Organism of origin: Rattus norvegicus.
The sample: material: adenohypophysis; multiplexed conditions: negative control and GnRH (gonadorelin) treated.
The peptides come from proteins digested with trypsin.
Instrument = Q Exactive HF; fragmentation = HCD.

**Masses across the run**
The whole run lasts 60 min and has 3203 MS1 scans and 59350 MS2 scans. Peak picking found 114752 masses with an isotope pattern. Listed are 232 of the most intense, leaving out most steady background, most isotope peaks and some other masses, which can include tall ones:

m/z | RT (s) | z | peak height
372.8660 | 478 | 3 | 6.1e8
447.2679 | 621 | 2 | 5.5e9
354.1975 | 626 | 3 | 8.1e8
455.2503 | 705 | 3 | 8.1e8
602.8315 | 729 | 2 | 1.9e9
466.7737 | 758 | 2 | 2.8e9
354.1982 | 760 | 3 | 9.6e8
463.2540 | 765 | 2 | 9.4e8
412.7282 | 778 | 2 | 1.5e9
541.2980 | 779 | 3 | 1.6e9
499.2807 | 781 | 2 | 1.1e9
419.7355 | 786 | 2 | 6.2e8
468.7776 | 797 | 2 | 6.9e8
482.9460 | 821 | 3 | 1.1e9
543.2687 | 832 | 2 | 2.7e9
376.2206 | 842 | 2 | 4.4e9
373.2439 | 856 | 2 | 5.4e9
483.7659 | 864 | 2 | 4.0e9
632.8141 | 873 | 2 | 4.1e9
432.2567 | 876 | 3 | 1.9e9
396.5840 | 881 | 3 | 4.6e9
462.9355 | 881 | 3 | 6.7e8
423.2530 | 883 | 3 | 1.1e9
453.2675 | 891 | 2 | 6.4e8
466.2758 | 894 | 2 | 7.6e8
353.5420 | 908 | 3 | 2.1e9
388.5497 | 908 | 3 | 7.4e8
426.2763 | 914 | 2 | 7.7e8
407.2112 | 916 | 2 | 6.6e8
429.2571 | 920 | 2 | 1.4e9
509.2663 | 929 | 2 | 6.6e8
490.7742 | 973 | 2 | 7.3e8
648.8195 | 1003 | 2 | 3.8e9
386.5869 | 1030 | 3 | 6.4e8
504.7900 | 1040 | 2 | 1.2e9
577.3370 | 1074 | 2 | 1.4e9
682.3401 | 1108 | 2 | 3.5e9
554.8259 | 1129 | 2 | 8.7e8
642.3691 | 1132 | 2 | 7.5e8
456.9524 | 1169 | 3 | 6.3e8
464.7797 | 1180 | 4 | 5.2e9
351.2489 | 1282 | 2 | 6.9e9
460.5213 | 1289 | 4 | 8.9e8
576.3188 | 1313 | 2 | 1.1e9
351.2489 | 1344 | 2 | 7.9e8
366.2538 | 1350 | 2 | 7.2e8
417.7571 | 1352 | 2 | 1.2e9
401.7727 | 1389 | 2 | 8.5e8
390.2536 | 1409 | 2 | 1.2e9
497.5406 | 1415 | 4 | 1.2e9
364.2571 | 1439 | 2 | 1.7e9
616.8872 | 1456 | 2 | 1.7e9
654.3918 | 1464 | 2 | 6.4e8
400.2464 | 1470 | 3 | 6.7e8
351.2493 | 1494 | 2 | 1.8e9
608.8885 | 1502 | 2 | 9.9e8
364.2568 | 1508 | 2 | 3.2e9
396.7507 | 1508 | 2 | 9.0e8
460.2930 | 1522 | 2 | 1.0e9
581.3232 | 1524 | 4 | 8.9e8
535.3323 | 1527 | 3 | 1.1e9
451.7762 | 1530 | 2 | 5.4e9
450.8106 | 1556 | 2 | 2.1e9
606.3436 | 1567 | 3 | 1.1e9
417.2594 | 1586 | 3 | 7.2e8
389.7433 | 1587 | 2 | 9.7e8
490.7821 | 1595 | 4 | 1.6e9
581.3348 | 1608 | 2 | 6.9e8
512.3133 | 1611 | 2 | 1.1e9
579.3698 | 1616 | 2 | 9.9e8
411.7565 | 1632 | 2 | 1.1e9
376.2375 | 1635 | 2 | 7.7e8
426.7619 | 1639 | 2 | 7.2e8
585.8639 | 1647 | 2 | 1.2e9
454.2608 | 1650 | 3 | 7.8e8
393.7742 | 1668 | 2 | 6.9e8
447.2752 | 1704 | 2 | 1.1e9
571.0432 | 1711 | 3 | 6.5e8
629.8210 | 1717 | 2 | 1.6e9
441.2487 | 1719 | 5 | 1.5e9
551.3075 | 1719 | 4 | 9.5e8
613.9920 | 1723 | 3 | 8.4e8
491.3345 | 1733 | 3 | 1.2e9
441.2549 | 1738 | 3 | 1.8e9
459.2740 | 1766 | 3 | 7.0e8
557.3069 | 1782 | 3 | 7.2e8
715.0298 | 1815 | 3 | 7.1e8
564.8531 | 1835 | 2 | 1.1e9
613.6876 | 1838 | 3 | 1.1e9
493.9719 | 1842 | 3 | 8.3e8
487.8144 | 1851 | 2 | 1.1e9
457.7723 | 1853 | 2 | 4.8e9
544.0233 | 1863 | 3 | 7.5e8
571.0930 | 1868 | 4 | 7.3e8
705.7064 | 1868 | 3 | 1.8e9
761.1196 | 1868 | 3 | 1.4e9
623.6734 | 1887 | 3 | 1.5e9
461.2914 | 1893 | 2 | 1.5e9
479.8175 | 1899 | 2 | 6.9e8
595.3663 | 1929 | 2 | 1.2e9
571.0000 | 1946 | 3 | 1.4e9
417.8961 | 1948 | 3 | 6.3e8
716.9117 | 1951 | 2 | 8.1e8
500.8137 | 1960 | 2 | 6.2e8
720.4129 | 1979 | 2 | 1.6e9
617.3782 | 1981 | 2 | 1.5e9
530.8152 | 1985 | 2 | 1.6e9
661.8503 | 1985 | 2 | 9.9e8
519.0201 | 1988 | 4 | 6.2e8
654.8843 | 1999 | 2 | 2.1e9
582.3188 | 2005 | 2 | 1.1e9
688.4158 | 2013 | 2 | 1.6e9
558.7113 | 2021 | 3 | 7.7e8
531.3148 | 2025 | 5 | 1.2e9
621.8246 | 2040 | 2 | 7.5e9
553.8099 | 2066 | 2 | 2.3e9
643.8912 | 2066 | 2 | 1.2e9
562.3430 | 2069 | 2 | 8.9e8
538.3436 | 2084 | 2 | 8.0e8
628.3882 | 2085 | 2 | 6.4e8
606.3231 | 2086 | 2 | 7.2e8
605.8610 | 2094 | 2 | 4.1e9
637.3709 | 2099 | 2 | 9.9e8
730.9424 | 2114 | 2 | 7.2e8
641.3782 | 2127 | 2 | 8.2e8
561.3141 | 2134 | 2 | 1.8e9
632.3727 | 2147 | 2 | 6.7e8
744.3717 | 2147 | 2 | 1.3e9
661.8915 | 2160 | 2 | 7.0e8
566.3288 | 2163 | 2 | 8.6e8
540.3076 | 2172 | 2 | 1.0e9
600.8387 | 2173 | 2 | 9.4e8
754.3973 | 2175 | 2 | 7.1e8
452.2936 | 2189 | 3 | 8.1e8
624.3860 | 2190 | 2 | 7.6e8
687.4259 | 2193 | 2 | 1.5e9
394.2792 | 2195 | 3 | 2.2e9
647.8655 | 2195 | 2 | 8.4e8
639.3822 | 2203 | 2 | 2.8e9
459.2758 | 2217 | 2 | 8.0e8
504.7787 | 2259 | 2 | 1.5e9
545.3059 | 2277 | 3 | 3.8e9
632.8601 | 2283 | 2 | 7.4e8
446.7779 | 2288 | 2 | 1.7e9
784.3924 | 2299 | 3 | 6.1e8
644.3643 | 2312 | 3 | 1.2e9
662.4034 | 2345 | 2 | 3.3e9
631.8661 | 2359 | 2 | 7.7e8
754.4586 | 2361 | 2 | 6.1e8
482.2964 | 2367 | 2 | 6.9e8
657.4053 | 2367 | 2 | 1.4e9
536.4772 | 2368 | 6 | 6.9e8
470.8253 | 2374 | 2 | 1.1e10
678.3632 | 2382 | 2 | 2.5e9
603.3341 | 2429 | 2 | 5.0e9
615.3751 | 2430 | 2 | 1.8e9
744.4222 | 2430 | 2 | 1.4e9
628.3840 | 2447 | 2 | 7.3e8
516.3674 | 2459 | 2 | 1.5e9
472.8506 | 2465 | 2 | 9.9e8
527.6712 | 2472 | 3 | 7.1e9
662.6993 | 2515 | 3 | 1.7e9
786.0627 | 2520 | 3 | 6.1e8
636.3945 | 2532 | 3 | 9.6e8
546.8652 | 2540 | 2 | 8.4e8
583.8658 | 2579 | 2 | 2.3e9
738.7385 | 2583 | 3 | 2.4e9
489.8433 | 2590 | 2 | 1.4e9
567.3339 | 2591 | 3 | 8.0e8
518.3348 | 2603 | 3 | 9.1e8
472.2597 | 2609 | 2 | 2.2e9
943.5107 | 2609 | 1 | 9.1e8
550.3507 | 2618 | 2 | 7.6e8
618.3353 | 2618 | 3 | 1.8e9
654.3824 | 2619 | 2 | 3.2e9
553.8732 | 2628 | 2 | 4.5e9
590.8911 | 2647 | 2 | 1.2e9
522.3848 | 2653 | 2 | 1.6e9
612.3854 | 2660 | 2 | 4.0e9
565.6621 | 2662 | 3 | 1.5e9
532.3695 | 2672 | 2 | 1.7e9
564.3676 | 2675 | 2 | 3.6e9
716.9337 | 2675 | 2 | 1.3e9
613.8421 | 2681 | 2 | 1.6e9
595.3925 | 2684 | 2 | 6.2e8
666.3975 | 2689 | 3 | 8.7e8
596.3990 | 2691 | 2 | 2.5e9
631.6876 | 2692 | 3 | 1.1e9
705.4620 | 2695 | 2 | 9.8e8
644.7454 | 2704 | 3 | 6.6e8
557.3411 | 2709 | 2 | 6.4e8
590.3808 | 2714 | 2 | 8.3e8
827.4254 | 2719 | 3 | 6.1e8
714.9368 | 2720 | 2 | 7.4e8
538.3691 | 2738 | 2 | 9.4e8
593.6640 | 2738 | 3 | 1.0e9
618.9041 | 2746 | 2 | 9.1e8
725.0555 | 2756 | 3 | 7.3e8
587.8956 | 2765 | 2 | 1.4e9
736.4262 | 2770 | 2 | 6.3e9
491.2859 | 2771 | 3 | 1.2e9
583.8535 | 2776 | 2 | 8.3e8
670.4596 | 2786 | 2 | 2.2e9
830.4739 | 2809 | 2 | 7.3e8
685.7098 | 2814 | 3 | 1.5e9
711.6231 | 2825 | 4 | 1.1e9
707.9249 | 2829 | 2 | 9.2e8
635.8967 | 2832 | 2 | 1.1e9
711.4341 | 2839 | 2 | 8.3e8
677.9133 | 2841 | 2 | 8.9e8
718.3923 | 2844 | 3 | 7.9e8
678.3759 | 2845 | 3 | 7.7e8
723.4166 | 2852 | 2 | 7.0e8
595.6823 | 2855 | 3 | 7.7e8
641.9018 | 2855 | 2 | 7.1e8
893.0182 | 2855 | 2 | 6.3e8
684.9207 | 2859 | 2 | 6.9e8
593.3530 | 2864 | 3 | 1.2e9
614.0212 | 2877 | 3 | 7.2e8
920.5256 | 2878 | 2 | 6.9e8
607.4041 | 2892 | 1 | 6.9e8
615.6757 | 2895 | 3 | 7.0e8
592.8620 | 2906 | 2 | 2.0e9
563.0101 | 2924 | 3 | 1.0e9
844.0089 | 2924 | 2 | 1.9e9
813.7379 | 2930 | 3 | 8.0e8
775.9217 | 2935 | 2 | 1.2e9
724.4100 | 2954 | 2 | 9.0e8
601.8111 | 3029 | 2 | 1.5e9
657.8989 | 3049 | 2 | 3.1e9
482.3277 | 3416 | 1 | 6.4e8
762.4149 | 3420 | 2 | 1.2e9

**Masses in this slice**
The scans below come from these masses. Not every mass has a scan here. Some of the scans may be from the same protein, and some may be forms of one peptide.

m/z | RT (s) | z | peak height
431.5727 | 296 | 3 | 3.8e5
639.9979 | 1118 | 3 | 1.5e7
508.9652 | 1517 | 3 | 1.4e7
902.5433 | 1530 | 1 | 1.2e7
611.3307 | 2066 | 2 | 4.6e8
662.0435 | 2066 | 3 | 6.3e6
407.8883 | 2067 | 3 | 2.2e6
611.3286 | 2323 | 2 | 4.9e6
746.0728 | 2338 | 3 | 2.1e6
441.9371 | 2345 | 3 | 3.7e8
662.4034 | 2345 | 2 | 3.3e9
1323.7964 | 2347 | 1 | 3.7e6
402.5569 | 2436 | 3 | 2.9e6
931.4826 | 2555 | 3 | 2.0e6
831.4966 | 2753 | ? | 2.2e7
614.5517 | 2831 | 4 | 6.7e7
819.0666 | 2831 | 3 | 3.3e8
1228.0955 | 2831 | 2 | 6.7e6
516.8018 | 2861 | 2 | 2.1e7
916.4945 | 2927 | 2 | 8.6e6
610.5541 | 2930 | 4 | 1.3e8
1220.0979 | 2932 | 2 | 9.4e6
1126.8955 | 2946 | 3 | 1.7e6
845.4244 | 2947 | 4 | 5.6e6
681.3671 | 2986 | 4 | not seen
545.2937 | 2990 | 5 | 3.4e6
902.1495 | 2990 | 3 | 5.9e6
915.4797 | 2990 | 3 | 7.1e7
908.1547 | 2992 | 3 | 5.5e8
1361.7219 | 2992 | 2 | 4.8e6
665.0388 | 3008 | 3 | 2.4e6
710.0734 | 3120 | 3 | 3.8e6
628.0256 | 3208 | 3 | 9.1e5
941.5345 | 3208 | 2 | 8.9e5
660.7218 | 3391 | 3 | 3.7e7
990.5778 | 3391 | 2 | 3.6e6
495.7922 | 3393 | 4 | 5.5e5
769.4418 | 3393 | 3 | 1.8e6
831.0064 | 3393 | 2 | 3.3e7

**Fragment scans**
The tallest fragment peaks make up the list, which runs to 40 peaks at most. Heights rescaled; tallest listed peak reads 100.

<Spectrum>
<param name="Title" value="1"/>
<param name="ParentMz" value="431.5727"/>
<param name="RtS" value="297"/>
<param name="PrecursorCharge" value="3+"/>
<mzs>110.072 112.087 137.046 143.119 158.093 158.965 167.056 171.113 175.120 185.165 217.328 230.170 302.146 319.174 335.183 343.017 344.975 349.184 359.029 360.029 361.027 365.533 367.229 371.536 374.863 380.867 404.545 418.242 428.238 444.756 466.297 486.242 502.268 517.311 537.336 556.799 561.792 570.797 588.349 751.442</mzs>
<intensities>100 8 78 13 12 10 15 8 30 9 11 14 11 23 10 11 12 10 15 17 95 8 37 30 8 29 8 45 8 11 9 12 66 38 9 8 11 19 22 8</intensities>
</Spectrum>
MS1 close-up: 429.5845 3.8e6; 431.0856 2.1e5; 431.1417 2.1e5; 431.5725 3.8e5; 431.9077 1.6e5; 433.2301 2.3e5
Peptide call: unidentified

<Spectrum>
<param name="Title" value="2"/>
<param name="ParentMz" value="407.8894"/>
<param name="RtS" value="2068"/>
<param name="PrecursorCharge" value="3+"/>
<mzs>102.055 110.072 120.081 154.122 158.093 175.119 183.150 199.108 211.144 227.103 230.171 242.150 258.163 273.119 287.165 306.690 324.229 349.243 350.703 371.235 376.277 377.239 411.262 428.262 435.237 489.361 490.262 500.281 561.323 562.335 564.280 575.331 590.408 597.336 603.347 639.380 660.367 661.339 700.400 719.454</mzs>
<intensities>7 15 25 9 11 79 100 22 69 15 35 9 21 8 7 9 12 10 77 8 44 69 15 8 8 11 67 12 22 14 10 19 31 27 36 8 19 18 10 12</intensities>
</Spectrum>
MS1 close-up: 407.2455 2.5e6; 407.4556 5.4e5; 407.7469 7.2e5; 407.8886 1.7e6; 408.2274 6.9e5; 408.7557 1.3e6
Peptide call: [TMT6plex]-FPSPEM[Oxidation]IR
Assignment confidence: high, 99%
Close rivals: none close
Source protein: Secretogranin-2 (Scg2, P10362)
Fragment assignments: 102.055 E immonium, 120.081 F immonium, 158.093 y1-NH3, 175.119 y1, 230.171 cleaved tag, 349.243 a1, 377.239 b1, 435.237 y3, 500.281 y4-CH4SO, 561.323 b3, 564.280 y4, 597.336 y5-CH4SO, 661.339 y5

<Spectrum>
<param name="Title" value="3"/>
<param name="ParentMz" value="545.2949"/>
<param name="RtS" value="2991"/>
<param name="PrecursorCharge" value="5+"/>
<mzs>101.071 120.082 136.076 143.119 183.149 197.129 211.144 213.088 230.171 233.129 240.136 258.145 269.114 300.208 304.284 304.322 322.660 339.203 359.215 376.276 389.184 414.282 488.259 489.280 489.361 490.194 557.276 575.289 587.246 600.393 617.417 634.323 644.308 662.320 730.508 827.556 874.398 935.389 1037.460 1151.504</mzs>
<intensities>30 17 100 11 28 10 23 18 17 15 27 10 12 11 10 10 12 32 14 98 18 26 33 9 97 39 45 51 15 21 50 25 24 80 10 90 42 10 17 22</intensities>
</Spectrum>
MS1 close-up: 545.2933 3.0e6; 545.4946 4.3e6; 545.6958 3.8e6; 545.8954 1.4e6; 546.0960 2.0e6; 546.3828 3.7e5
Peptide call: [TMT6plex]-EESSPDYNPYQGISVPLQLK[TMT6plex]
Assignment confidence: high, 99%
Close rivals: none close
Source protein: Secretogranin-2 (Scg2, P10362)
Fragment assignments: 101.071 Q immonium, 136.076 Y immonium, 183.149 internal PL-CO, 197.129 internal VP, 211.144 internal PL, 213.088 internal PD, 230.171 cleaved tag, 240.136 internal GIS-H2O, 258.145 internal GIS, 339.203 internal PLQ, 359.215 b1, 376.276 y1, 389.184 internal PYQ, 414.282 y5++, 488.259 b2, 489.361 y2, 490.194 internal PDYN, 557.276 b3-H2O, 575.289 b3, 587.246 internal PDYNP, 600.393 y3-NH3, 617.417 y3, 634.323 a4, 644.308 b4-H2O, 662.320 b4, 730.508 y4, 827.556 y5, 874.398 b6, 1037.460 b7, 1151.504 b8

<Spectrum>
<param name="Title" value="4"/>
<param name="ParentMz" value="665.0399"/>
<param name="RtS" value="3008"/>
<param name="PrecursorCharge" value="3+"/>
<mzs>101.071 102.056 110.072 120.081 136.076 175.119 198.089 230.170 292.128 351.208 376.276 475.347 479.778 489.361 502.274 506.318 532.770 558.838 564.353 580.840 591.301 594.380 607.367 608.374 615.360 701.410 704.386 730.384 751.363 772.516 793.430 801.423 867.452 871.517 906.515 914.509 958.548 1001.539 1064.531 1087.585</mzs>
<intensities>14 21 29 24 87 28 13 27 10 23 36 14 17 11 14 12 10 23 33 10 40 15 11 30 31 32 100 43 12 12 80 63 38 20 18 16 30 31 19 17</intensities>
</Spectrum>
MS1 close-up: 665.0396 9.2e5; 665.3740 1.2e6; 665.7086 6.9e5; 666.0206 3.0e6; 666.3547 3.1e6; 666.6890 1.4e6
Peptide call: [TMT6plex]-LYTADLESGLHYLLR
Assignment confidence: high, 99%
Close rivals: none close
Source protein: Sulfhydryl oxidase (Qsox2, D3ZP13)
Fragment assignments: 102.056 E immonium, 110.072 H immonium, 136.076 Y immonium, 175.119 y1, 230.170 cleaved tag, 351.208 y5++, 479.778 y8++, 506.318 b2, 564.353 y4, 607.367 b3, 701.410 y5, 793.430 b5, 871.517 y7, 906.515 b6, 958.548 y8, 1087.585 y9

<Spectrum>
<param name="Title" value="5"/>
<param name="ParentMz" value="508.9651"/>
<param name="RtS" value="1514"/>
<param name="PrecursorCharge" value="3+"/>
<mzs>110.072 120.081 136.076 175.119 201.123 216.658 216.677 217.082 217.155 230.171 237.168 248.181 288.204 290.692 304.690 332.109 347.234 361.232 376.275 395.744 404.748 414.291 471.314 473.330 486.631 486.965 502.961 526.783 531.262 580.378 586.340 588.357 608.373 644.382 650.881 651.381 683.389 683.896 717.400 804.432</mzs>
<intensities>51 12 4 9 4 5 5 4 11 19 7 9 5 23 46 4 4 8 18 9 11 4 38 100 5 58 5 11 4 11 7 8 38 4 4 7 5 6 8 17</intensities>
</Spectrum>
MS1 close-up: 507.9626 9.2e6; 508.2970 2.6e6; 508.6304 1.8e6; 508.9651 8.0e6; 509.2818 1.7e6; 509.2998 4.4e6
Peptide call: [TMT6plex]-LAGHLSEDPK[TMT6plex]
Assignment confidence: high, 99%
Close rivals: none close
Source protein: Sulfhydryl oxidase (Qsox2, D3ZP13)
Fragment assignments: 110.072 H immonium, 201.123 internal LS, 217.082 internal SE, 230.171 cleaved tag, 237.168 y2++, 304.690 b4++, 332.109 internal SED, 361.232 b5++, 376.275 y1, 395.744 b6-H2O++, 404.748 b6++, 414.291 b2, 471.314 b3, 473.330 y2, 502.961 prec-H2O+++, 526.783 b8++, 580.378 a4, 588.357 y3, 608.373 b4, 717.400 y4, 804.432 y5

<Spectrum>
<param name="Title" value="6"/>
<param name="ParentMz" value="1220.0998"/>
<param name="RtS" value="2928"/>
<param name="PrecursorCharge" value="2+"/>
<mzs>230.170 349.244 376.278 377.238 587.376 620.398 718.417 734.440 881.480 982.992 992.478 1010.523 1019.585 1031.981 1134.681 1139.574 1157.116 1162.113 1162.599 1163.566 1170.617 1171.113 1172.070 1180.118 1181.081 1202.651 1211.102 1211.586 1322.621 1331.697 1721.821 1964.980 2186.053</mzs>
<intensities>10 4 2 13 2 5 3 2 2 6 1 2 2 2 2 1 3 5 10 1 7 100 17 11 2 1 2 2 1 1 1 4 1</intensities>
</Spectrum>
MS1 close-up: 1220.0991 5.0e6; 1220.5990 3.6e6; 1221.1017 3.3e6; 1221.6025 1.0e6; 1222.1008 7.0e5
Peptide call: [TMT6plex]-FPLMYEENS[Phospho]RENPFK[TMT6plex]
Assignment confidence: high, 98%
Close rivals: none close
Source protein: Secretogranin-2 (Scg2, P10362)
Fragment assignments: 230.170 cleaved tag, 349.244 a1, 376.278 y1, 377.238 b1, 587.376 b3, 620.398 y3, 718.417 b4, 734.440 y4, 881.480 b5, 982.992 y14-H3PO4++, 1010.523 b6, 1019.585 y6, 1031.981 y14++, 1139.574 b7, 1171.113 prec-H3PO4++, 1202.651 y8-H3PO4, 1211.102 prec-H2O++, 1211.586 prec-NH3++, 1322.621 b9-H3PO4, 1331.697 y9-H3PO4, 1721.821 b12-H3PO4, 1964.980 y14-H3PO4

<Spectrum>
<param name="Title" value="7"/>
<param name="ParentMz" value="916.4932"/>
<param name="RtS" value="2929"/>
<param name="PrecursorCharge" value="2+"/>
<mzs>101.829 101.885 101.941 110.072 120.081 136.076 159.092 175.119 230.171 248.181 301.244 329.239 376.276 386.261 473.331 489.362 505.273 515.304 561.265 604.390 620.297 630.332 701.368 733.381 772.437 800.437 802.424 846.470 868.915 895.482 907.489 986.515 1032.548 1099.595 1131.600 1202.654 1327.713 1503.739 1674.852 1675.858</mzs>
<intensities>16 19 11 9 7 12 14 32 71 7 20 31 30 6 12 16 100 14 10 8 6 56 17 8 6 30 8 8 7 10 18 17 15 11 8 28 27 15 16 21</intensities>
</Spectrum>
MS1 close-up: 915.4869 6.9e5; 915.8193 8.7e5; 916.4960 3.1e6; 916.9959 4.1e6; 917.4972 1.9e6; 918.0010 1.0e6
Peptide call: [TMT6plex]-VGEDAVWLLDSGSVR
Assignment confidence: high, 99%
Close rivals: none close
Source protein: Sulfhydryl oxidase (Qsox2, D3ZP13)
Fragment assignments: 159.092 W immonium, 175.119 y1, 230.171 cleaved tag, 301.244 a1, 329.239 b1, 386.261 b2, 505.273 y5, 515.304 b3, 620.297 y6, 630.332 b4, 701.368 b5, 733.381 y7, 772.437 a6, 800.437 b6, 846.470 y8, 907.489 prec-H2O++, 986.515 b7, 1032.548 y9, 1099.595 b8, 1202.654 y11, 1327.713 b10, 1503.739 y14

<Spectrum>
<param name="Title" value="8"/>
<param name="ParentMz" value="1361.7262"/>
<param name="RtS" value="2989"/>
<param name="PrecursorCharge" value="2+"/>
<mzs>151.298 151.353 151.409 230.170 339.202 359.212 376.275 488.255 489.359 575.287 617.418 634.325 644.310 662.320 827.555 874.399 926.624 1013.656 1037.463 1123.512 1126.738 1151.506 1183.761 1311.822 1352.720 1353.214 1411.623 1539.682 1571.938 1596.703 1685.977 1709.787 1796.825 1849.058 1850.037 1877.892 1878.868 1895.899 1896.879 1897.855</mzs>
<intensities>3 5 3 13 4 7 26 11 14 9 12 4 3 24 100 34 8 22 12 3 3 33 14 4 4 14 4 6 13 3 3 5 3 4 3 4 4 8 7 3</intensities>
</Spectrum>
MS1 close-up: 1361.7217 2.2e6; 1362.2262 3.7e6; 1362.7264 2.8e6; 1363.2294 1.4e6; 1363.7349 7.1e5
Same neutral mass as scan 3, in a different charge state and at about the same time. Shared peaks include scan 3's b4, b6, b7, b8, y1, y2, y3 and y5.
Peptide call: [TMT6plex]-EESSPDYNPYQGISVPLQLK[TMT6plex]
Assignment confidence: high, 99%
Close rivals: none close
Source protein: Secretogranin-2 (Scg2, P10362)
Fragment assignments: 230.170 cleaved tag, 339.202 internal PLQ, 359.212 b1, 376.275 y1, 488.255 b2, 489.359 y2, 575.287 b3, 617.418 y3, 634.325 a4, 644.310 b4-H2O, 662.320 b4, 827.555 y5, 874.399 b6, 926.624 y6, 1013.656 y7, 1037.463 b7, 1123.512 a8, 1126.738 y8, 1151.506 b8, 1183.761 y9, 1311.822 y10, 1352.720 prec-H2O++, 1353.214 prec-NH3++, 1411.623 b10, 1539.682 b11, 1571.938 y12, 1596.703 b12, 1685.977 y13, 1709.787 b13, 1796.825 b14, 1849.058 y14, 1877.892 b15-H2O, 1878.868 b15-NH3, 1895.899 b15

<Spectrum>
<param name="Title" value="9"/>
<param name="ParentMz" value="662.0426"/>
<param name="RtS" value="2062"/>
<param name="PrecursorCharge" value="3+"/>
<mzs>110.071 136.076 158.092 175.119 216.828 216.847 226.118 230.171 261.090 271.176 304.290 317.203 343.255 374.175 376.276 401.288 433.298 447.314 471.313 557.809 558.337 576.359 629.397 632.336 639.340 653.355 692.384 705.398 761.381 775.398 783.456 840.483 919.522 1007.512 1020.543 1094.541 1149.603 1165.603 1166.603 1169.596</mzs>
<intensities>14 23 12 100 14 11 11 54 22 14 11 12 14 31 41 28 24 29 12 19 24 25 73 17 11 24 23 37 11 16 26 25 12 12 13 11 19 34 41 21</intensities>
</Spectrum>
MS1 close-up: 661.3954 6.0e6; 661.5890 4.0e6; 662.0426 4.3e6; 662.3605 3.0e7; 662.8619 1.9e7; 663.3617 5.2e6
Peptide call: [TMT6plex]-LQSPQGPQTLEEAK[TMT6plex]
Assignment confidence: high, 99%
Close rivals: none close
Source protein: Sulfhydryl oxidase (Qsox2, D3ZP13)
Fragment assignments: 230.171 cleaved tag, 343.255 b1, 376.276 y1, 447.314 y2, 471.313 b2, 576.359 y3, 705.398 y4, 783.456 b5, 840.483 b6, 919.522 y6, 1149.603 b9-NH3

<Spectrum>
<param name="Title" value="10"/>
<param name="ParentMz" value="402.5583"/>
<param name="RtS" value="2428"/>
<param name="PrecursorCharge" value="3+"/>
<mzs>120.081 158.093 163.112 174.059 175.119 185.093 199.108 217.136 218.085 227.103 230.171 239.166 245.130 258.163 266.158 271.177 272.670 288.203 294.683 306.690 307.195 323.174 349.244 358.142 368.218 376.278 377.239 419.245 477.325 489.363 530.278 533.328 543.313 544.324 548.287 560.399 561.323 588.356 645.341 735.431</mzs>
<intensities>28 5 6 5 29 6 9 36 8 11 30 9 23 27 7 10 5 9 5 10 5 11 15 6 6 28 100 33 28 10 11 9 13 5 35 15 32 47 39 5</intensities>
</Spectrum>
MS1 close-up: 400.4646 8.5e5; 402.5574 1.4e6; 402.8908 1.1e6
Compared with scan 2, this peptide measures about 15.99 Da lighter. The peaks in common include scan 2's b1, b3 and y1. Shifted by that mass: scan 2's y3 to 419.245, y4 to 548.287, y5 to 645.341.
Peptide call: [TMT6plex]-FPSPEMIR
Assignment confidence: high, 99%
Close rivals: none close
Source protein: Secretogranin-2 (Scg2, P10362)
Fragment assignments: 120.081 F immonium, 158.093 y1-NH3, 175.119 y1, 185.093 internal PS, 199.108 internal PE-CO, 217.136 internal MI-CO, 227.103 internal PE, 230.171 cleaved tag, 245.130 internal MI, 271.177 y2-NH3, 288.203 y2, 323.174 y5++, 349.244 a1, 358.142 internal PEM, 377.239 b1, 419.245 y3, 530.278 y4-H2O, 533.328 a3, 543.313 b3-H2O, 548.287 y4, 561.323 b3, 645.341 y5

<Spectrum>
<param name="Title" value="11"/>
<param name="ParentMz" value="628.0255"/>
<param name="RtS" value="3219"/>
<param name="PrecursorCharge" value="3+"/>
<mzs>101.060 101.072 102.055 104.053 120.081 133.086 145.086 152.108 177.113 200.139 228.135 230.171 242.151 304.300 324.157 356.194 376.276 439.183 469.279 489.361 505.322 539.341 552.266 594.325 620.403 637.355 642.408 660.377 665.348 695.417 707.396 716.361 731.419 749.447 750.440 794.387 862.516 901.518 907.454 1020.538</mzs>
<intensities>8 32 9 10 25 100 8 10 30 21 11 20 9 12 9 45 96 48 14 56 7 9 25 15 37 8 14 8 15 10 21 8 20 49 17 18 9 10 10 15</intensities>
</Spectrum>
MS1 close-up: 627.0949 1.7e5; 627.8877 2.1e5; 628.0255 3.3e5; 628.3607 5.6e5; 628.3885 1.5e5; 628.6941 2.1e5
Peptide call: NLQIPPEDLIEMLK[TMT6plex]
Assignment confidence: high, 99%
Close rivals: none close
Source protein: Secretogranin-2 (Scg2, P10362)
Fragment assignments: 101.072 Q immonium, 102.055 E immonium, 104.053 M immonium, 200.139 a2, 228.135 b2, 230.171 cleaved tag, 242.151 internal LQ, 324.157 internal PPE, 356.194 b3, 376.276 y1, 439.183 internal PPED, 469.279 b4, 489.361 y2, 552.266 internal PPEDL, 620.403 y3, 665.348 internal PPEDLI, 707.396 y10++, 749.447 y4, 907.454 b8, 1020.538 b9

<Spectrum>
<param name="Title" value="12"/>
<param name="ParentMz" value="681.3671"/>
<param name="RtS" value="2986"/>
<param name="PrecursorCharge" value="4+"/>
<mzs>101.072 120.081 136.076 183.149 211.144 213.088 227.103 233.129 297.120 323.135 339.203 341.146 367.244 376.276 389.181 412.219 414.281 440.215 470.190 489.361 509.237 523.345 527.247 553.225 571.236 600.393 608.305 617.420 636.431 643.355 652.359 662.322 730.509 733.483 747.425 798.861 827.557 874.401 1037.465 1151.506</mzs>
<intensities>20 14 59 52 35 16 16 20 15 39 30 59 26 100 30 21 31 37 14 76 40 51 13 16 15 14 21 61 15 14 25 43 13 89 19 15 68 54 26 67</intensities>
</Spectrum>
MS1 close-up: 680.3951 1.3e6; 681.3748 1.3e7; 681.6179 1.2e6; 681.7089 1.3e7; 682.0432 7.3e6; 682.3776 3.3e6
The same neutral mass as scan 3, at another charge and at about the same time. Shared peaks include scan 3's b7, b8, y1, y2, y3, y4, y5 and y5++.
Peptide call: [TMT6plex]-EESSPDYNPYQGISVPLQLK[TMT6plex]
Assignment confidence: fairly high, 90%
Close rivals: none close
Source protein: Secretogranin-2 (Scg2, P10362)
Fragment assignments: 101.072 Q immonium, 136.076 Y immonium, 183.149 internal PL-CO, 211.144 internal PL, 213.088 internal PD, 339.203 internal PLQ, 376.276 y1, 389.181 internal PYQ, 414.281 y5++, 489.361 y2, 600.393 y3-NH3, 617.420 y3, 662.322 b4, 730.509 y4, 827.557 y5, 874.401 b6, 1037.465 b7, 1151.506 b8

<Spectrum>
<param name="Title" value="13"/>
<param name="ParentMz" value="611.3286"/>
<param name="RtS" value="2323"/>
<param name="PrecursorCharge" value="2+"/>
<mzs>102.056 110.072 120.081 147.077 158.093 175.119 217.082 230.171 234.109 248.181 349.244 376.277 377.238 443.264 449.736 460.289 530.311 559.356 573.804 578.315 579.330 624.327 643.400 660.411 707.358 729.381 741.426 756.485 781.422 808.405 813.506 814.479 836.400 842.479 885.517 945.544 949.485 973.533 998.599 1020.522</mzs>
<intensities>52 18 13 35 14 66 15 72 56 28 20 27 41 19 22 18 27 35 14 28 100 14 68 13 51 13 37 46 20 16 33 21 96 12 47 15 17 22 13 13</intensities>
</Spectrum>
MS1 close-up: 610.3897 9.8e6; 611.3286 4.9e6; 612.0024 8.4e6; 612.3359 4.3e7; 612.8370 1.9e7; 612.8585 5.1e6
Peptide call: [TMT6plex]-FPSPEM[Oxidation]IR
Assignment confidence: fairly high, 90%
Close rivals: none close
Source protein: Secretogranin-2 (Scg2, P10362)
Fragment assignments: 102.056 E immonium, 120.081 F immonium, 158.093 y1-NH3, 175.119 y1, 230.171 cleaved tag, 349.244 a1, 377.238 b1, 579.330 prec-CH4SO++, 781.422 y7-CH4SO

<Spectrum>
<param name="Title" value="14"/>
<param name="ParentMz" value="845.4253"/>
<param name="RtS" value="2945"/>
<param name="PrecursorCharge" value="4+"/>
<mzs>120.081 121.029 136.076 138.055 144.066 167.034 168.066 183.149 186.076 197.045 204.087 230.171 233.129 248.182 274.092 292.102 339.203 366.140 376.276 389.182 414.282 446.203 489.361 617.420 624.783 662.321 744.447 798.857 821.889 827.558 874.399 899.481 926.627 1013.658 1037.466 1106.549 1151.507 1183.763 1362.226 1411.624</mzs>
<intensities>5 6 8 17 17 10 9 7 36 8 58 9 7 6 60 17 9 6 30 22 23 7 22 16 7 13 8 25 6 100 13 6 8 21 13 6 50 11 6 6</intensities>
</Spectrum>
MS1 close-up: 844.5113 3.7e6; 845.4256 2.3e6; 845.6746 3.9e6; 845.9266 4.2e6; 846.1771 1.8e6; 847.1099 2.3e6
Peptide call: no reliable match

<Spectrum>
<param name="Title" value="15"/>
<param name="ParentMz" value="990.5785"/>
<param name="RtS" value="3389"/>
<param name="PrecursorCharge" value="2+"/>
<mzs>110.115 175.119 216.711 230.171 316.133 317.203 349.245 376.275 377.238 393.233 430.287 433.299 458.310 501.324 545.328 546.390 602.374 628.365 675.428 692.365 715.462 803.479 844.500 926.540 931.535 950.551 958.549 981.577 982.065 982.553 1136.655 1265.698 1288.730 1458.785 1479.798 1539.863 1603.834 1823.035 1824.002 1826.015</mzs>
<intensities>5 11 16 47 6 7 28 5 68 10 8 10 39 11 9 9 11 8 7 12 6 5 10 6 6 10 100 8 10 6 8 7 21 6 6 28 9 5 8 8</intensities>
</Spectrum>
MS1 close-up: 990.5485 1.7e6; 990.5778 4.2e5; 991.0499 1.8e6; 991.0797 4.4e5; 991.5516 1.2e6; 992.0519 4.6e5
Peptide call: [TMT6plex]-SLATLESVFQELGK[TMT6plex]
Assignment confidence: high, 99%
Close rivals: none close
Source protein: Secretogranin-2 (Scg2, P10362)
Fragment assignments: 230.171 cleaved tag, 317.203 b1, 376.275 y1, 430.287 b2, 433.299 y2, 501.324 b3, 546.390 y3, 602.374 b4, 675.428 y4, 715.462 b5, 803.479 y5, 844.500 b6, 931.535 b7, 950.551 y6, 981.577 prec-H2O++, 982.065 prec-NH3++, 1136.655 y8, 1265.698 y9

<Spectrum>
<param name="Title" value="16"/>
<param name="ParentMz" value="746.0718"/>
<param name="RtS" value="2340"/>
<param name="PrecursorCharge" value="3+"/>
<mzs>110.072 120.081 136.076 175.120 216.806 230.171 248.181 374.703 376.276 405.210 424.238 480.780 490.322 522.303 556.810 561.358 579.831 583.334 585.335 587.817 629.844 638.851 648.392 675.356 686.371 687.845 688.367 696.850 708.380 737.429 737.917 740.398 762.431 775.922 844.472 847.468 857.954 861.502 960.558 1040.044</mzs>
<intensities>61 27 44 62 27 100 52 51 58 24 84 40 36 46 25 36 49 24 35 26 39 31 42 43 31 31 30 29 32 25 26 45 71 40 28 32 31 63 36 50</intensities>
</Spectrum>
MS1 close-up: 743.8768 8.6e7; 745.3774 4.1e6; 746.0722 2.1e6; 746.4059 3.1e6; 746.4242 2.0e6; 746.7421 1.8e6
Peptide call: [TMT6plex]-NLNDK[TMT6plex]DQELGEYLAR
Assignment confidence: medium, 70%
Close rivals: none close
Source protein: Secretogranin-2 (Scg2, P10362), if the peptide is right
Fragment assignments: 136.076 Y immonium, 175.120 y1, 230.171 cleaved tag, 522.303 y4, 579.831 b6++, 686.371 b4, 740.398 prec-NH3+++, 775.922 y11++, 857.954 b11++

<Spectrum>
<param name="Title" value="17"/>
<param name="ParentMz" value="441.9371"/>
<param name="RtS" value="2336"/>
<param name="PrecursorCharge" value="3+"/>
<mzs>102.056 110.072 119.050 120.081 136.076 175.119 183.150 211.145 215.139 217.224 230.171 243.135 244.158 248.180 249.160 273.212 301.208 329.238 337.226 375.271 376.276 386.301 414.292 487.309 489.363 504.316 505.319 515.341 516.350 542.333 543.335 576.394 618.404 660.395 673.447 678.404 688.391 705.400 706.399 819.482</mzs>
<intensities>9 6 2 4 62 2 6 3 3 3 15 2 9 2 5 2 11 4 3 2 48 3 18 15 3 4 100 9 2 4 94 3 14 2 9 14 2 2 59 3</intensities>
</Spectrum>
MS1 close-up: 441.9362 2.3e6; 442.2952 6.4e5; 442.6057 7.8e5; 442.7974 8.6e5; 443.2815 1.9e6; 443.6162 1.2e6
Peptide call: [TMT6plex]-ALEYIEK[TMT6plex]
Assignment confidence: high, 99%
Close rivals: none close
Source protein: Secretogranin-2 (Scg2, P10362)
Fragment assignments: 102.056 E immonium, 136.076 Y immonium, 215.139 internal LE-CO, 230.171 cleaved tag, 243.135 internal LE, 244.158 y2-H2O++, 273.212 a1, 301.208 b1, 376.276 y1, 386.301 a2, 414.292 b2, 487.309 y2-H2O, 505.319 y2, 515.341 a3, 543.335 b3, 618.404 y3, 678.404 a4, 688.391 b4-H2O, 706.399 b4, 819.482 b5

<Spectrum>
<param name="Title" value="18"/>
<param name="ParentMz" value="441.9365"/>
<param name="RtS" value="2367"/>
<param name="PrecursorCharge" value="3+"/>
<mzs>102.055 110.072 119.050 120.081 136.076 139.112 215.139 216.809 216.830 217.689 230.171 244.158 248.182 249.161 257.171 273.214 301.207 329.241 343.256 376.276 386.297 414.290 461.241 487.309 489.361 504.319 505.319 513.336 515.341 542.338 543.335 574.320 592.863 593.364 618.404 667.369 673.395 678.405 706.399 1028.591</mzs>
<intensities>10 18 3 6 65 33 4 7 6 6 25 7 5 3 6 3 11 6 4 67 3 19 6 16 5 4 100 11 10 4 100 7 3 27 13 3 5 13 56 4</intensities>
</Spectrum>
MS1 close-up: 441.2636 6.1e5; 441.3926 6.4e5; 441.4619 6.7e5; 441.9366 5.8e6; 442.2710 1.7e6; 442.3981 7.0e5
The same precursor as scan 17. Recurring here: that scan's b1, b2, b3, b4, y1, y2 and y3.
Peptide call: [TMT6plex]-ALEYIEK[TMT6plex]
Assignment confidence: high, 99%
Close rivals: none close
Source protein: Secretogranin-2 (Scg2, P10362)
Fragment assignments: 102.055 E immonium, 136.076 Y immonium, 230.171 cleaved tag, 244.158 y2-H2O++, 273.214 a1, 301.207 b1, 376.276 y1, 386.297 a2, 414.290 b2, 487.309 y2-H2O, 505.319 y2, 515.341 a3, 543.335 b3, 618.404 y3, 678.405 a4, 706.399 b4

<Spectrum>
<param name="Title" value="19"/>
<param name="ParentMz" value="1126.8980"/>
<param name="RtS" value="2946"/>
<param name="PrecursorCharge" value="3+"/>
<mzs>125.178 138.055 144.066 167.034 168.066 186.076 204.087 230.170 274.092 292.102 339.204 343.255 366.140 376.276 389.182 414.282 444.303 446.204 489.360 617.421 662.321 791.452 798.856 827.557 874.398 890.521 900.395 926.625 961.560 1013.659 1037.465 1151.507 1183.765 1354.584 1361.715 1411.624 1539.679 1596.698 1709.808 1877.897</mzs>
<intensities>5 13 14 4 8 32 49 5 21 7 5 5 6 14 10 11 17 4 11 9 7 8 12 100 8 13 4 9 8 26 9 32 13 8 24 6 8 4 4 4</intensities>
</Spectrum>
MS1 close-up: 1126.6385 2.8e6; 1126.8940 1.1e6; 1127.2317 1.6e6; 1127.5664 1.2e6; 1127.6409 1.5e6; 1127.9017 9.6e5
Peptide call: [TMT6plex]-EESSPDYNPYQGISVPLQLK[TMT6plex] plus O-linked sugar of composition HexNAc1Hex1NeuAc1 (+656.228 Da), site not determined
Assignment confidence: fairly high, 90%
Close rivals: none close
Source protein: Secretogranin-2 (Scg2, P10362)
Fragment assignments: 138.055 HexNAc fragment oxonium, 144.066 HexNAc fragment oxonium, 168.066 HexNAc-2H2O oxonium, 186.076 HexNAc-H2O oxonium, 204.087 HexNAc oxonium, 230.170 cleaved tag, 274.092 NeuAc-H2O oxonium, 292.102 NeuAc oxonium, 339.204 internal PLQ, 366.140 HexHexNAc oxonium, 376.276 y1, 389.182 internal PYQ, 414.282 y5++, 446.204 internal PYQG, 489.360 y2, 617.421 y3, 662.321 b4, 827.557 y5, 874.398 b6, 926.625 y6, 1013.659 y7, 1037.465 b7, 1151.507 b8, 1183.765 y9, 1361.715 Y0++, 1411.624 b10, 1539.679 b11, 1596.698 b12

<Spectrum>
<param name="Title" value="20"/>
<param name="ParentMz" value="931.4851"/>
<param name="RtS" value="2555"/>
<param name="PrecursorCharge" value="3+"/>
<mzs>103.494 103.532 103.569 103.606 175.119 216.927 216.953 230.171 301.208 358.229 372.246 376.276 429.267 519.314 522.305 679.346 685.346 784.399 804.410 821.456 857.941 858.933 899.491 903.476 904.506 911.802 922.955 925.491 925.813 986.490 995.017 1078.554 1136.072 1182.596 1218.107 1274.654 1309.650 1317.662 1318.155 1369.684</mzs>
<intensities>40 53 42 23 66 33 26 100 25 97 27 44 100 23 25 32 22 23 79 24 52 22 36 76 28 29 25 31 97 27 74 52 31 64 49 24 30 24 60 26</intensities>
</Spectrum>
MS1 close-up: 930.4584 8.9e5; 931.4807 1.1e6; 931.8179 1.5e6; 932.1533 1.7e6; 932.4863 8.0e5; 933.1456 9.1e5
Peptide call: [TMT6plex]-QAPYDNLNDK[TMT6plex]D[Dehydrated]QELGEYLAR
Assignment confidence: very low, 20%
Close rivals: [TMT6plex]-QAPYDNLND[Dehydrated]K[TMT6plex]DQELGEYLAR, very low, 20%
Source protein: Secretogranin-2 (Scg2, P10362), if the peptide is right
Fragment assignments (first sequence): 175.119 y1, 230.171 cleaved tag, 358.229 b1, 429.267 b2, 522.305 y4, 804.410 b5, 821.456 y7, 857.941 b11++, 925.813 prec-NH3+++, 986.490 b13++, 995.017 y15++, 1078.554 y9, 1136.072 b16++, 1182.596 y18++, 1218.107 y19++, 1309.650 b19++

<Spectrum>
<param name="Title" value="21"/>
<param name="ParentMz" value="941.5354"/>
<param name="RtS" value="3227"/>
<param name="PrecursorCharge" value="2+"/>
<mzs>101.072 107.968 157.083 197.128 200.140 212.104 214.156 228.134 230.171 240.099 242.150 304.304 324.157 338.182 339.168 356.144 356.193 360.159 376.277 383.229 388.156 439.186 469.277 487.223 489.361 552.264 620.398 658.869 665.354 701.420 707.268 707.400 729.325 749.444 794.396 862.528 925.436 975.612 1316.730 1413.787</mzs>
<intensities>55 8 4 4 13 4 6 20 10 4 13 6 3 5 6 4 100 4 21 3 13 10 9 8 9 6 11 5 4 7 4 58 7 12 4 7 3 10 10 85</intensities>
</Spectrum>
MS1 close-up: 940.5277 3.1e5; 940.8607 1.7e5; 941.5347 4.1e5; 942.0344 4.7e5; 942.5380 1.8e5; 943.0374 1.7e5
Same neutral mass as scan 11, at another charge and at about the same time. Shared peaks include scan 11's b2, b3, b4, y1, y2, y3, y4 and y10++.
Peptide call: NLQIPPEDLIEMLK[TMT6plex]
Assignment confidence: high, 99%
Close rivals: none close
Source protein: Secretogranin-2 (Scg2, P10362)
Fragment assignments: 101.072 Q immonium, 200.140 a2, 214.156 internal LQ-CO, 228.134 b2, 230.171 cleaved tag, 242.150 internal LQ, 324.157 internal PPE, 338.182 b3-H2O, 339.168 b3-NH3, 356.193 b3, 376.277 y1, 469.277 b4, 489.361 y2, 552.264 internal PPEDL, 620.398 y3, 658.869 y9++, 665.354 internal PPEDLI, 707.400 y10++, 749.444 y4, 862.528 y5, 975.612 y6, 1316.730 y9, 1413.787 y10

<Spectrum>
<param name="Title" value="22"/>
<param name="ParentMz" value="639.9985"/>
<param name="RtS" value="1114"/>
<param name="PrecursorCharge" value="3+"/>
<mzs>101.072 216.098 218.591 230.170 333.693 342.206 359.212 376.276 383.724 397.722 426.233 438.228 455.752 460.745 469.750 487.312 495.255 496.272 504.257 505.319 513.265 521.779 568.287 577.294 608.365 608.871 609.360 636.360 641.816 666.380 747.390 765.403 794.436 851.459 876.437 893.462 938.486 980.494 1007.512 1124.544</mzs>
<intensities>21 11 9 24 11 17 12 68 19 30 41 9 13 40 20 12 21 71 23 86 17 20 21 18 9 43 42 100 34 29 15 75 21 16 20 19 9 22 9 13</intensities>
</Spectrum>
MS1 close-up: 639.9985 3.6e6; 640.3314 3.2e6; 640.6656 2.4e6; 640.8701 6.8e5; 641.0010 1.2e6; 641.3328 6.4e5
Peptide call: [TMT6plex]-EHLGQGSSQEMEK[TMT6plex]
Assignment confidence: high, 99%
Close rivals: none close
Source protein: Secretogranin-2 (Scg2, P10362)
Fragment assignments: 101.072 Q immonium, 216.098 internal SQ, 230.170 cleaved tag, 333.693 b4++, 359.212 b1, 376.276 y1, 397.722 b5++, 426.233 b6++, 438.228 y5-H2O++, 460.745 b7-H2O++, 469.750 b7++, 487.312 y2-H2O, 496.272 b2, 504.257 b8-H2O++, 505.319 y2, 513.265 b8++, 568.287 b9-H2O++, 577.294 b9++, 609.360 b3, 636.360 y3, 641.816 b10++, 666.380 b4, 747.390 y4-H2O, 765.403 y4, 794.436 b5, 851.459 b6, 876.437 y5-NH3, 893.462 y5, 938.486 b7, 980.494 y6, 1007.512 b8-H2O, 1124.544 y8

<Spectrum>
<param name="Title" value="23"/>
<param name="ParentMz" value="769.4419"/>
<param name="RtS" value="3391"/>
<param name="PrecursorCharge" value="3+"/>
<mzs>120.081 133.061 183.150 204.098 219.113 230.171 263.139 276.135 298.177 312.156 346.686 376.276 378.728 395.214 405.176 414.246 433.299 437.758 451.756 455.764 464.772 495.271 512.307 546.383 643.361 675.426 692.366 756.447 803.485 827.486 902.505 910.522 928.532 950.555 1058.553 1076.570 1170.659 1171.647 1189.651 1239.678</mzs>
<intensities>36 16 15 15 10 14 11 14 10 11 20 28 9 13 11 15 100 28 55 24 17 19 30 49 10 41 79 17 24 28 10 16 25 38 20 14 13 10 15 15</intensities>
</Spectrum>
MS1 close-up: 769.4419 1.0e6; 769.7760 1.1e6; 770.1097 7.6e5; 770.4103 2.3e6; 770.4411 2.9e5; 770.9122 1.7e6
Compared with scan 15, the neutral mass is about 326.16 Da heavier. The two peak together, so the shorter may have broken off the longer in the ion source. Shared peaks include that scan's y1, y2, y3, y4, y5 and y6. Shifted by that mass: scan 15's b1 to 643.361 (b4 here), b2 to 756.447 (b5 here), b3 to 827.486 (b6 here), b4 to 928.532 (b7 here), b6 to 1170.659 (b9 here).
Peptide call: [TMT6plex]-TPQSLATLESVFQELGK[TMT6plex]
Assignment confidence: high, 99%
Close rivals: none close
Source protein: Secretogranin-2 (Scg2, P10362)
Fragment assignments: 120.081 F immonium, 230.171 cleaved tag, 276.135 internal FQ, 376.276 y1, 405.176 internal FQE, 433.299 y2, 546.383 y3, 643.361 b4, 675.426 y4, 756.447 b5, 803.485 y5, 827.486 b6, 910.522 b7-H2O, 928.532 b7, 950.555 y6, 1170.659 b9, 1239.678 b10-H2O

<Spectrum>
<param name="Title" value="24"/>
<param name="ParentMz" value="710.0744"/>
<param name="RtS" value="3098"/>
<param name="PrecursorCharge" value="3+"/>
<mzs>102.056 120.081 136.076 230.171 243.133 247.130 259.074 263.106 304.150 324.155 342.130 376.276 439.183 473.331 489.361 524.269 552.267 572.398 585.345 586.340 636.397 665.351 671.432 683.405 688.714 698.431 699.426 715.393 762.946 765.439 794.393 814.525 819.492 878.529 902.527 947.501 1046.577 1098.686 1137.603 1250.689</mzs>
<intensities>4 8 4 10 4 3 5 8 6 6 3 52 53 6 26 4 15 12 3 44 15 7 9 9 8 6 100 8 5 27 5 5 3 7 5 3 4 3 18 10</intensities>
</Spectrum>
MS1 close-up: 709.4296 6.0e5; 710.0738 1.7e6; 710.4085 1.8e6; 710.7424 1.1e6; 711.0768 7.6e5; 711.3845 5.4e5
Peptide call: [TMT6plex]-N[Deamidated]LQIPPEDLIEM[Oxidation]LK[TMT6plex]
Assignment confidence: medium, 80%
Close rivals: [TMT6plex]-NLQ[Deamidated]IPPEDLIEM[Oxidation]LK[TMT6plex], very low, 15%
Source protein: Secretogranin-2 (Scg2, P10362)
Fragment assignments (first sequence): 102.056 E immonium, 230.171 cleaved tag, 243.133 internal IE, 324.155 internal PPE, 342.130 internal PED, 376.276 y1, 439.183 internal PPED, 489.361 y2, 552.267 internal PPEDL, 572.398 y3-CH4SO, 586.340 b3, 636.397 y3, 665.351 internal PPEDLI, 671.432 a4, 699.426 b4, 715.393 y10++, 765.439 y4, 814.525 y5-CH4SO, 878.529 y5, 1137.603 b8, 1250.689 b9

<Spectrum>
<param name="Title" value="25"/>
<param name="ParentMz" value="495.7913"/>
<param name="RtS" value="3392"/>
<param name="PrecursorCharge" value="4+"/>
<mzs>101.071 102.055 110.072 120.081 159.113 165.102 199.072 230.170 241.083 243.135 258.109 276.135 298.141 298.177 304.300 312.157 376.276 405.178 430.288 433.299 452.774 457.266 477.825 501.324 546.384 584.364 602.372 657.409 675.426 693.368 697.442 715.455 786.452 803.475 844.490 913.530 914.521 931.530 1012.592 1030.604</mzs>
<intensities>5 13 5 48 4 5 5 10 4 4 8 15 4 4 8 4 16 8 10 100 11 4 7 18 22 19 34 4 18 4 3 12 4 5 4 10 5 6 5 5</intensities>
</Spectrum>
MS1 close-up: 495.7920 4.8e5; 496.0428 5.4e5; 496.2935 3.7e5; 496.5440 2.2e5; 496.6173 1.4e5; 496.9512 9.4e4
Same neutral mass as scan 15, at another charge and at about the same time. Recurring here: that scan's b3, b4, b5, b7, y1, y2, y3 and y4.
Peptide call: [TMT6plex]-SLATLESVFQELGK[TMT6plex]
Assignment confidence: high, 99%
Close rivals: none close
Source protein: Secretogranin-2 (Scg2, P10362)
Fragment assignments: 101.071 Q immonium, 102.055 E immonium, 120.081 F immonium, 230.170 cleaved tag, 243.135 internal LE, 258.109 internal QE, 276.135 internal FQ, 376.276 y1, 405.178 internal FQE, 430.288 b2, 433.299 y2, 501.324 b3, 546.384 y3, 584.364 b4-H2O, 602.372 b4, 657.409 y4-H2O, 675.426 y4, 697.442 b5-H2O, 715.455 b5, 786.452 y5-NH3, 913.530 b7-H2O, 931.530 b7, 1012.592 b8-H2O, 1030.604 b8

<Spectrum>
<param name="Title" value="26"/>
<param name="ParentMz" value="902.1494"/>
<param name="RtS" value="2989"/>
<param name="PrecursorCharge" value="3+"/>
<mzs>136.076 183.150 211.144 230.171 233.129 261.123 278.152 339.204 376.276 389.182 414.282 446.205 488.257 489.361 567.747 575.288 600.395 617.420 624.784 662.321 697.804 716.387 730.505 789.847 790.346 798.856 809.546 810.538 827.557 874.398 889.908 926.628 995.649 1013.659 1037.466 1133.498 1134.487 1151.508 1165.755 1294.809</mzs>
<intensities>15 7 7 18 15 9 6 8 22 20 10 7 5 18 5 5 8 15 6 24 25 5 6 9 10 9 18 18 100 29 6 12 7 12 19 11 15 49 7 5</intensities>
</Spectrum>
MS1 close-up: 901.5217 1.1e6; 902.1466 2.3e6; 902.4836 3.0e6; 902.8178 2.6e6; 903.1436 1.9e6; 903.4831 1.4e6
Against scan 8, this peptide measures about 18.01 Da lighter. Recurring here: that scan's b6, b7, b8, y1, y2, y3, y5 and y6. Shifted by that mass: scan 8's y7 to 995.649, y9 to 1165.755.
Peptide call: [TMT6plex]-EESSPDYNPYQGIS[Dehydrated]VPLQLK[TMT6plex]
Assignment confidence: medium, 80%
Close rivals: none close
Source protein: Secretogranin-2 (Scg2, P10362), if the peptide is right
Fragment assignments: 136.076 Y immonium, 183.150 internal PL-CO, 211.144 internal PL, 230.171 cleaved tag, 233.129 internal PY-CO, 261.123 internal PY, 339.204 internal PLQ, 376.276 y1, 389.182 internal PYQ, 414.282 y5++, 446.205 internal PYQG, 488.257 b2, 489.361 y2, 575.288 b3, 600.395 y3-NH3, 617.420 y3, 662.321 b4, 730.505 y4, 810.538 y5-NH3, 827.557 y5, 874.398 b6, 926.628 y6, 995.649 y7, 1037.466 b7, 1133.498 b8-H2O, 1134.487 b8-NH3, 1151.508 b8, 1165.755 y9

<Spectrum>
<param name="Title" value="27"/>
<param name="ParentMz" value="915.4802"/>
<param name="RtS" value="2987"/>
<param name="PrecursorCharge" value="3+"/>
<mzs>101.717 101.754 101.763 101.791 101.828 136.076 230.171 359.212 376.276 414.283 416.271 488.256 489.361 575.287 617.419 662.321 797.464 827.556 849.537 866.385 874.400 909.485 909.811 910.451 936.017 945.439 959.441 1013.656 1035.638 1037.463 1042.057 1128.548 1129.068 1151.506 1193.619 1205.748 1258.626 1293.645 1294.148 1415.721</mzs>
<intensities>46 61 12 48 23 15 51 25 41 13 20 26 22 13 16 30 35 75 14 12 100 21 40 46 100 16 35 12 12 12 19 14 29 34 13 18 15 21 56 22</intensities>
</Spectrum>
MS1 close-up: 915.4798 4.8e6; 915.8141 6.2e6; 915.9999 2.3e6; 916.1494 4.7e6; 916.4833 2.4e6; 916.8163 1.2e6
Peptide call: none found

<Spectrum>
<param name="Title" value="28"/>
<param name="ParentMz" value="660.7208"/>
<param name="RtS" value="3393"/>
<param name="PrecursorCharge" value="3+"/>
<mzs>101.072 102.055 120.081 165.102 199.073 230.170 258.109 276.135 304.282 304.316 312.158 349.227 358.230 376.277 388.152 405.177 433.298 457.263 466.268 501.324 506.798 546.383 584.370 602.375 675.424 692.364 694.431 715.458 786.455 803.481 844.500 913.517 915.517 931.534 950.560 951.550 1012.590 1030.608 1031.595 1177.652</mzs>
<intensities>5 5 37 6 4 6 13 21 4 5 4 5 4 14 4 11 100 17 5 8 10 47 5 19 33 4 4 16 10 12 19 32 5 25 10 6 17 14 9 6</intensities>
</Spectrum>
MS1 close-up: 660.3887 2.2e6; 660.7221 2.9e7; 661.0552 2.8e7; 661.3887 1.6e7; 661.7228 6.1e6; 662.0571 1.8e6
Same neutral mass as scan 15, in a different charge state and at about the same time. The peaks in common include scan 15's b6, b7, y1, y2, y3, y4, y5 and y6.
Peptide call: [TMT6plex]-SLATLESVFQELGK[TMT6plex]
Assignment confidence: high, 99%
Close rivals: none close
Source protein: Secretogranin-2 (Scg2, P10362)
Fragment assignments: 101.072 Q immonium, 102.055 E immonium, 120.081 F immonium, 230.170 cleaved tag, 258.109 internal QE, 276.135 internal FQ, 376.277 y1, 405.177 internal FQE, 433.298 y2, 501.324 b3, 546.383 y3, 584.370 b4-H2O, 602.375 b4, 675.424 y4, 715.458 b5, 786.455 y5-NH3, 803.481 y5, 844.500 b6, 913.517 b7-H2O, 931.534 b7, 950.560 y6, 1012.590 b8-H2O, 1030.608 b8

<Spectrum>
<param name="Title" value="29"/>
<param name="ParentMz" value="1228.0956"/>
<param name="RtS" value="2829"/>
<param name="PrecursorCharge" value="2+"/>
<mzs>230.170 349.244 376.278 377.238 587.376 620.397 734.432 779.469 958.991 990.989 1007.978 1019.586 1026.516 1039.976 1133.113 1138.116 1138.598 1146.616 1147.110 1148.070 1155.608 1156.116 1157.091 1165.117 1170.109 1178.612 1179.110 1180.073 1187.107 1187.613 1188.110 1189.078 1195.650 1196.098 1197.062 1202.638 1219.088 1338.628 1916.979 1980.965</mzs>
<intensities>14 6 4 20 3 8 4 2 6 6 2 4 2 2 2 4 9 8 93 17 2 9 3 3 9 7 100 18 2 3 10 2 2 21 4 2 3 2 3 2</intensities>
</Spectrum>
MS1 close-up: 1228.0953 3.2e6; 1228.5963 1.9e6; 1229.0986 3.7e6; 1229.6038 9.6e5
Against scan 6, this peptide measures about 15.99 Da heavier. Recurring here: that scan's b1, b3, y1, y3, y4 and y6. Moved by the same mass, divided by the ion's charge: scan 6's b6 to 1026.516, y14++ to 1039.976.
Peptide call: [TMT6plex]-FPLM[Oxidation]YEENS[Phospho]RENPFK[TMT6plex]
Assignment confidence: fairly high, 95%
Close rivals: none close
Source protein: Secretogranin-2 (Scg2, P10362)
Fragment assignments: 230.170 cleaved tag, 349.244 a1, 376.278 y1, 377.238 b1, 587.376 b3, 620.397 y3, 734.432 y4, 990.989 y14-H3PO4++, 1007.978 y14-CH4SO++, 1019.586 y6, 1026.516 b6, 1039.976 y14++, 1179.110 prec-H3PO4++, 1196.098 prec-CH4SO++, 1202.638 y8-H3PO4, 1219.088 prec-H2O++, 1338.628 b9-H3PO4, 1980.965 y14-H3PO4

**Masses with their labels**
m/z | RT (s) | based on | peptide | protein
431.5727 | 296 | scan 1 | unassigned | -
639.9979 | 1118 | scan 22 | [TMT6plex]-EHLGQGSSQEMEK[TMT6plex] | Scg2
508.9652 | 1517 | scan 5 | [TMT6plex]-LAGHLSEDPK[TMT6plex] | Qsox2
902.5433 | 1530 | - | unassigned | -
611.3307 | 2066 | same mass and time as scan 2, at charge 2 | [TMT6plex]-FPSPEM[Oxidation]IR | Scg2
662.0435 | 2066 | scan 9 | [TMT6plex]-LQSPQGPQTLEEAK[TMT6plex] | Qsox2
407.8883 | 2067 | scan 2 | [TMT6plex]-FPSPEM[Oxidation]IR | Scg2
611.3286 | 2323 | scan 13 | [TMT6plex]-FPSPEM[Oxidation]IR | Scg2
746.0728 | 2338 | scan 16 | [TMT6plex]-NLNDK[TMT6plex]DQELGEYLAR (uncertain) | Scg2, if the peptide is right
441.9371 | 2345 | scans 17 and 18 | [TMT6plex]-ALEYIEK[TMT6plex] | Scg2
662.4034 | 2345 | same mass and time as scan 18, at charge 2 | [TMT6plex]-ALEYIEK[TMT6plex] | Scg2
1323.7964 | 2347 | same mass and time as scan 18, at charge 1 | [TMT6plex]-ALEYIEK[TMT6plex] | Scg2
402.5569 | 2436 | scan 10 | [TMT6plex]-FPSPEMIR | Scg2
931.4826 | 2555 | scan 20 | [TMT6plex]-QAPYDNLNDK[TMT6plex]D[Dehydrated]QELGEYLAR (only a guess) | Scg2, if the peptide is right
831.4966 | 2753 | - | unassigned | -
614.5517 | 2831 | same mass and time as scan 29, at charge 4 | [TMT6plex]-FPLM[Oxidation]YEENS[Phospho]RENPFK[TMT6plex] | Scg2
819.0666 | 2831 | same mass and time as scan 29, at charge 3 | [TMT6plex]-FPLM[Oxidation]YEENS[Phospho]RENPFK[TMT6plex] | Scg2
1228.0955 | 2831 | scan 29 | [TMT6plex]-FPLM[Oxidation]YEENS[Phospho]RENPFK[TMT6plex] | Scg2
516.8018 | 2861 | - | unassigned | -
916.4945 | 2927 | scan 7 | [TMT6plex]-VGEDAVWLLDSGSVR | Qsox2
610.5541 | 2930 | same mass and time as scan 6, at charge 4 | [TMT6plex]-FPLMYEENS[Phospho]RENPFK[TMT6plex] | Scg2
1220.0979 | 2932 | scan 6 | [TMT6plex]-FPLMYEENS[Phospho]RENPFK[TMT6plex] | Scg2
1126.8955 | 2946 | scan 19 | [TMT6plex]-EESSPDYNPYQGISVPLQLK[TMT6plex] with O-linked sugar of composition HexNAc1Hex1NeuAc1 (+656.228 Da) (unlocalised) | Scg2
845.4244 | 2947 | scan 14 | unassigned | -
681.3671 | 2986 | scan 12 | [TMT6plex]-EESSPDYNPYQGISVPLQLK[TMT6plex] | Scg2
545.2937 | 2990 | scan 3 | [TMT6plex]-EESSPDYNPYQGISVPLQLK[TMT6plex] | Scg2
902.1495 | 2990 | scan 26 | [TMT6plex]-EESSPDYNPYQGIS[Dehydrated]VPLQLK[TMT6plex] (uncertain) | Scg2, if the peptide is right
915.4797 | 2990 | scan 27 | unassigned | -
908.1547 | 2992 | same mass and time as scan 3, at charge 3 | [TMT6plex]-EESSPDYNPYQGISVPLQLK[TMT6plex] | Scg2
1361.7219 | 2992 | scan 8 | [TMT6plex]-EESSPDYNPYQGISVPLQLK[TMT6plex] | Scg2
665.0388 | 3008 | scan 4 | [TMT6plex]-LYTADLESGLHYLLR | Qsox2
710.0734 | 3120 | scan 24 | [TMT6plex]-N[Deamidated]LQIPPEDLIEM[Oxidation]LK[TMT6plex] (site uncertain) | Scg2
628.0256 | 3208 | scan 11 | NLQIPPEDLIEMLK[TMT6plex] | Scg2
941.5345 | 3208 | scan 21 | NLQIPPEDLIEMLK[TMT6plex] | Scg2
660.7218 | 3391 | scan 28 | [TMT6plex]-SLATLESVFQELGK[TMT6plex] | Scg2
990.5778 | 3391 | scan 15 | [TMT6plex]-SLATLESVFQELGK[TMT6plex] | Scg2
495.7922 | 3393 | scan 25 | [TMT6plex]-SLATLESVFQELGK[TMT6plex] | Scg2
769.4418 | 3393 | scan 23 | [TMT6plex]-TPQSLATLESVFQELGK[TMT6plex] | Scg2
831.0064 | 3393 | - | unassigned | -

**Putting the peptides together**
- Scans 2, 3, 6, 8, 10, 11, 12, 13, 15, 17, 18, 19, 21, 22, 23, 24, 25, 28 and 29: 8 peptides of Secretogranin-2 (Scg2, P10362). These scans cover residues 50-64, 72-91, 168-182, 193-209, 359-372 and 551-563 of its 619 residues. Scans 16, 20 and 26 may belong here too.
- Scans 4, 5, 7 and 9: 4 peptides of Sulfhydryl oxidase (Qsox2, D3ZP13). These scans cover residues 102-116, 366-380, 559-568 and 677-690 of its 742 residues.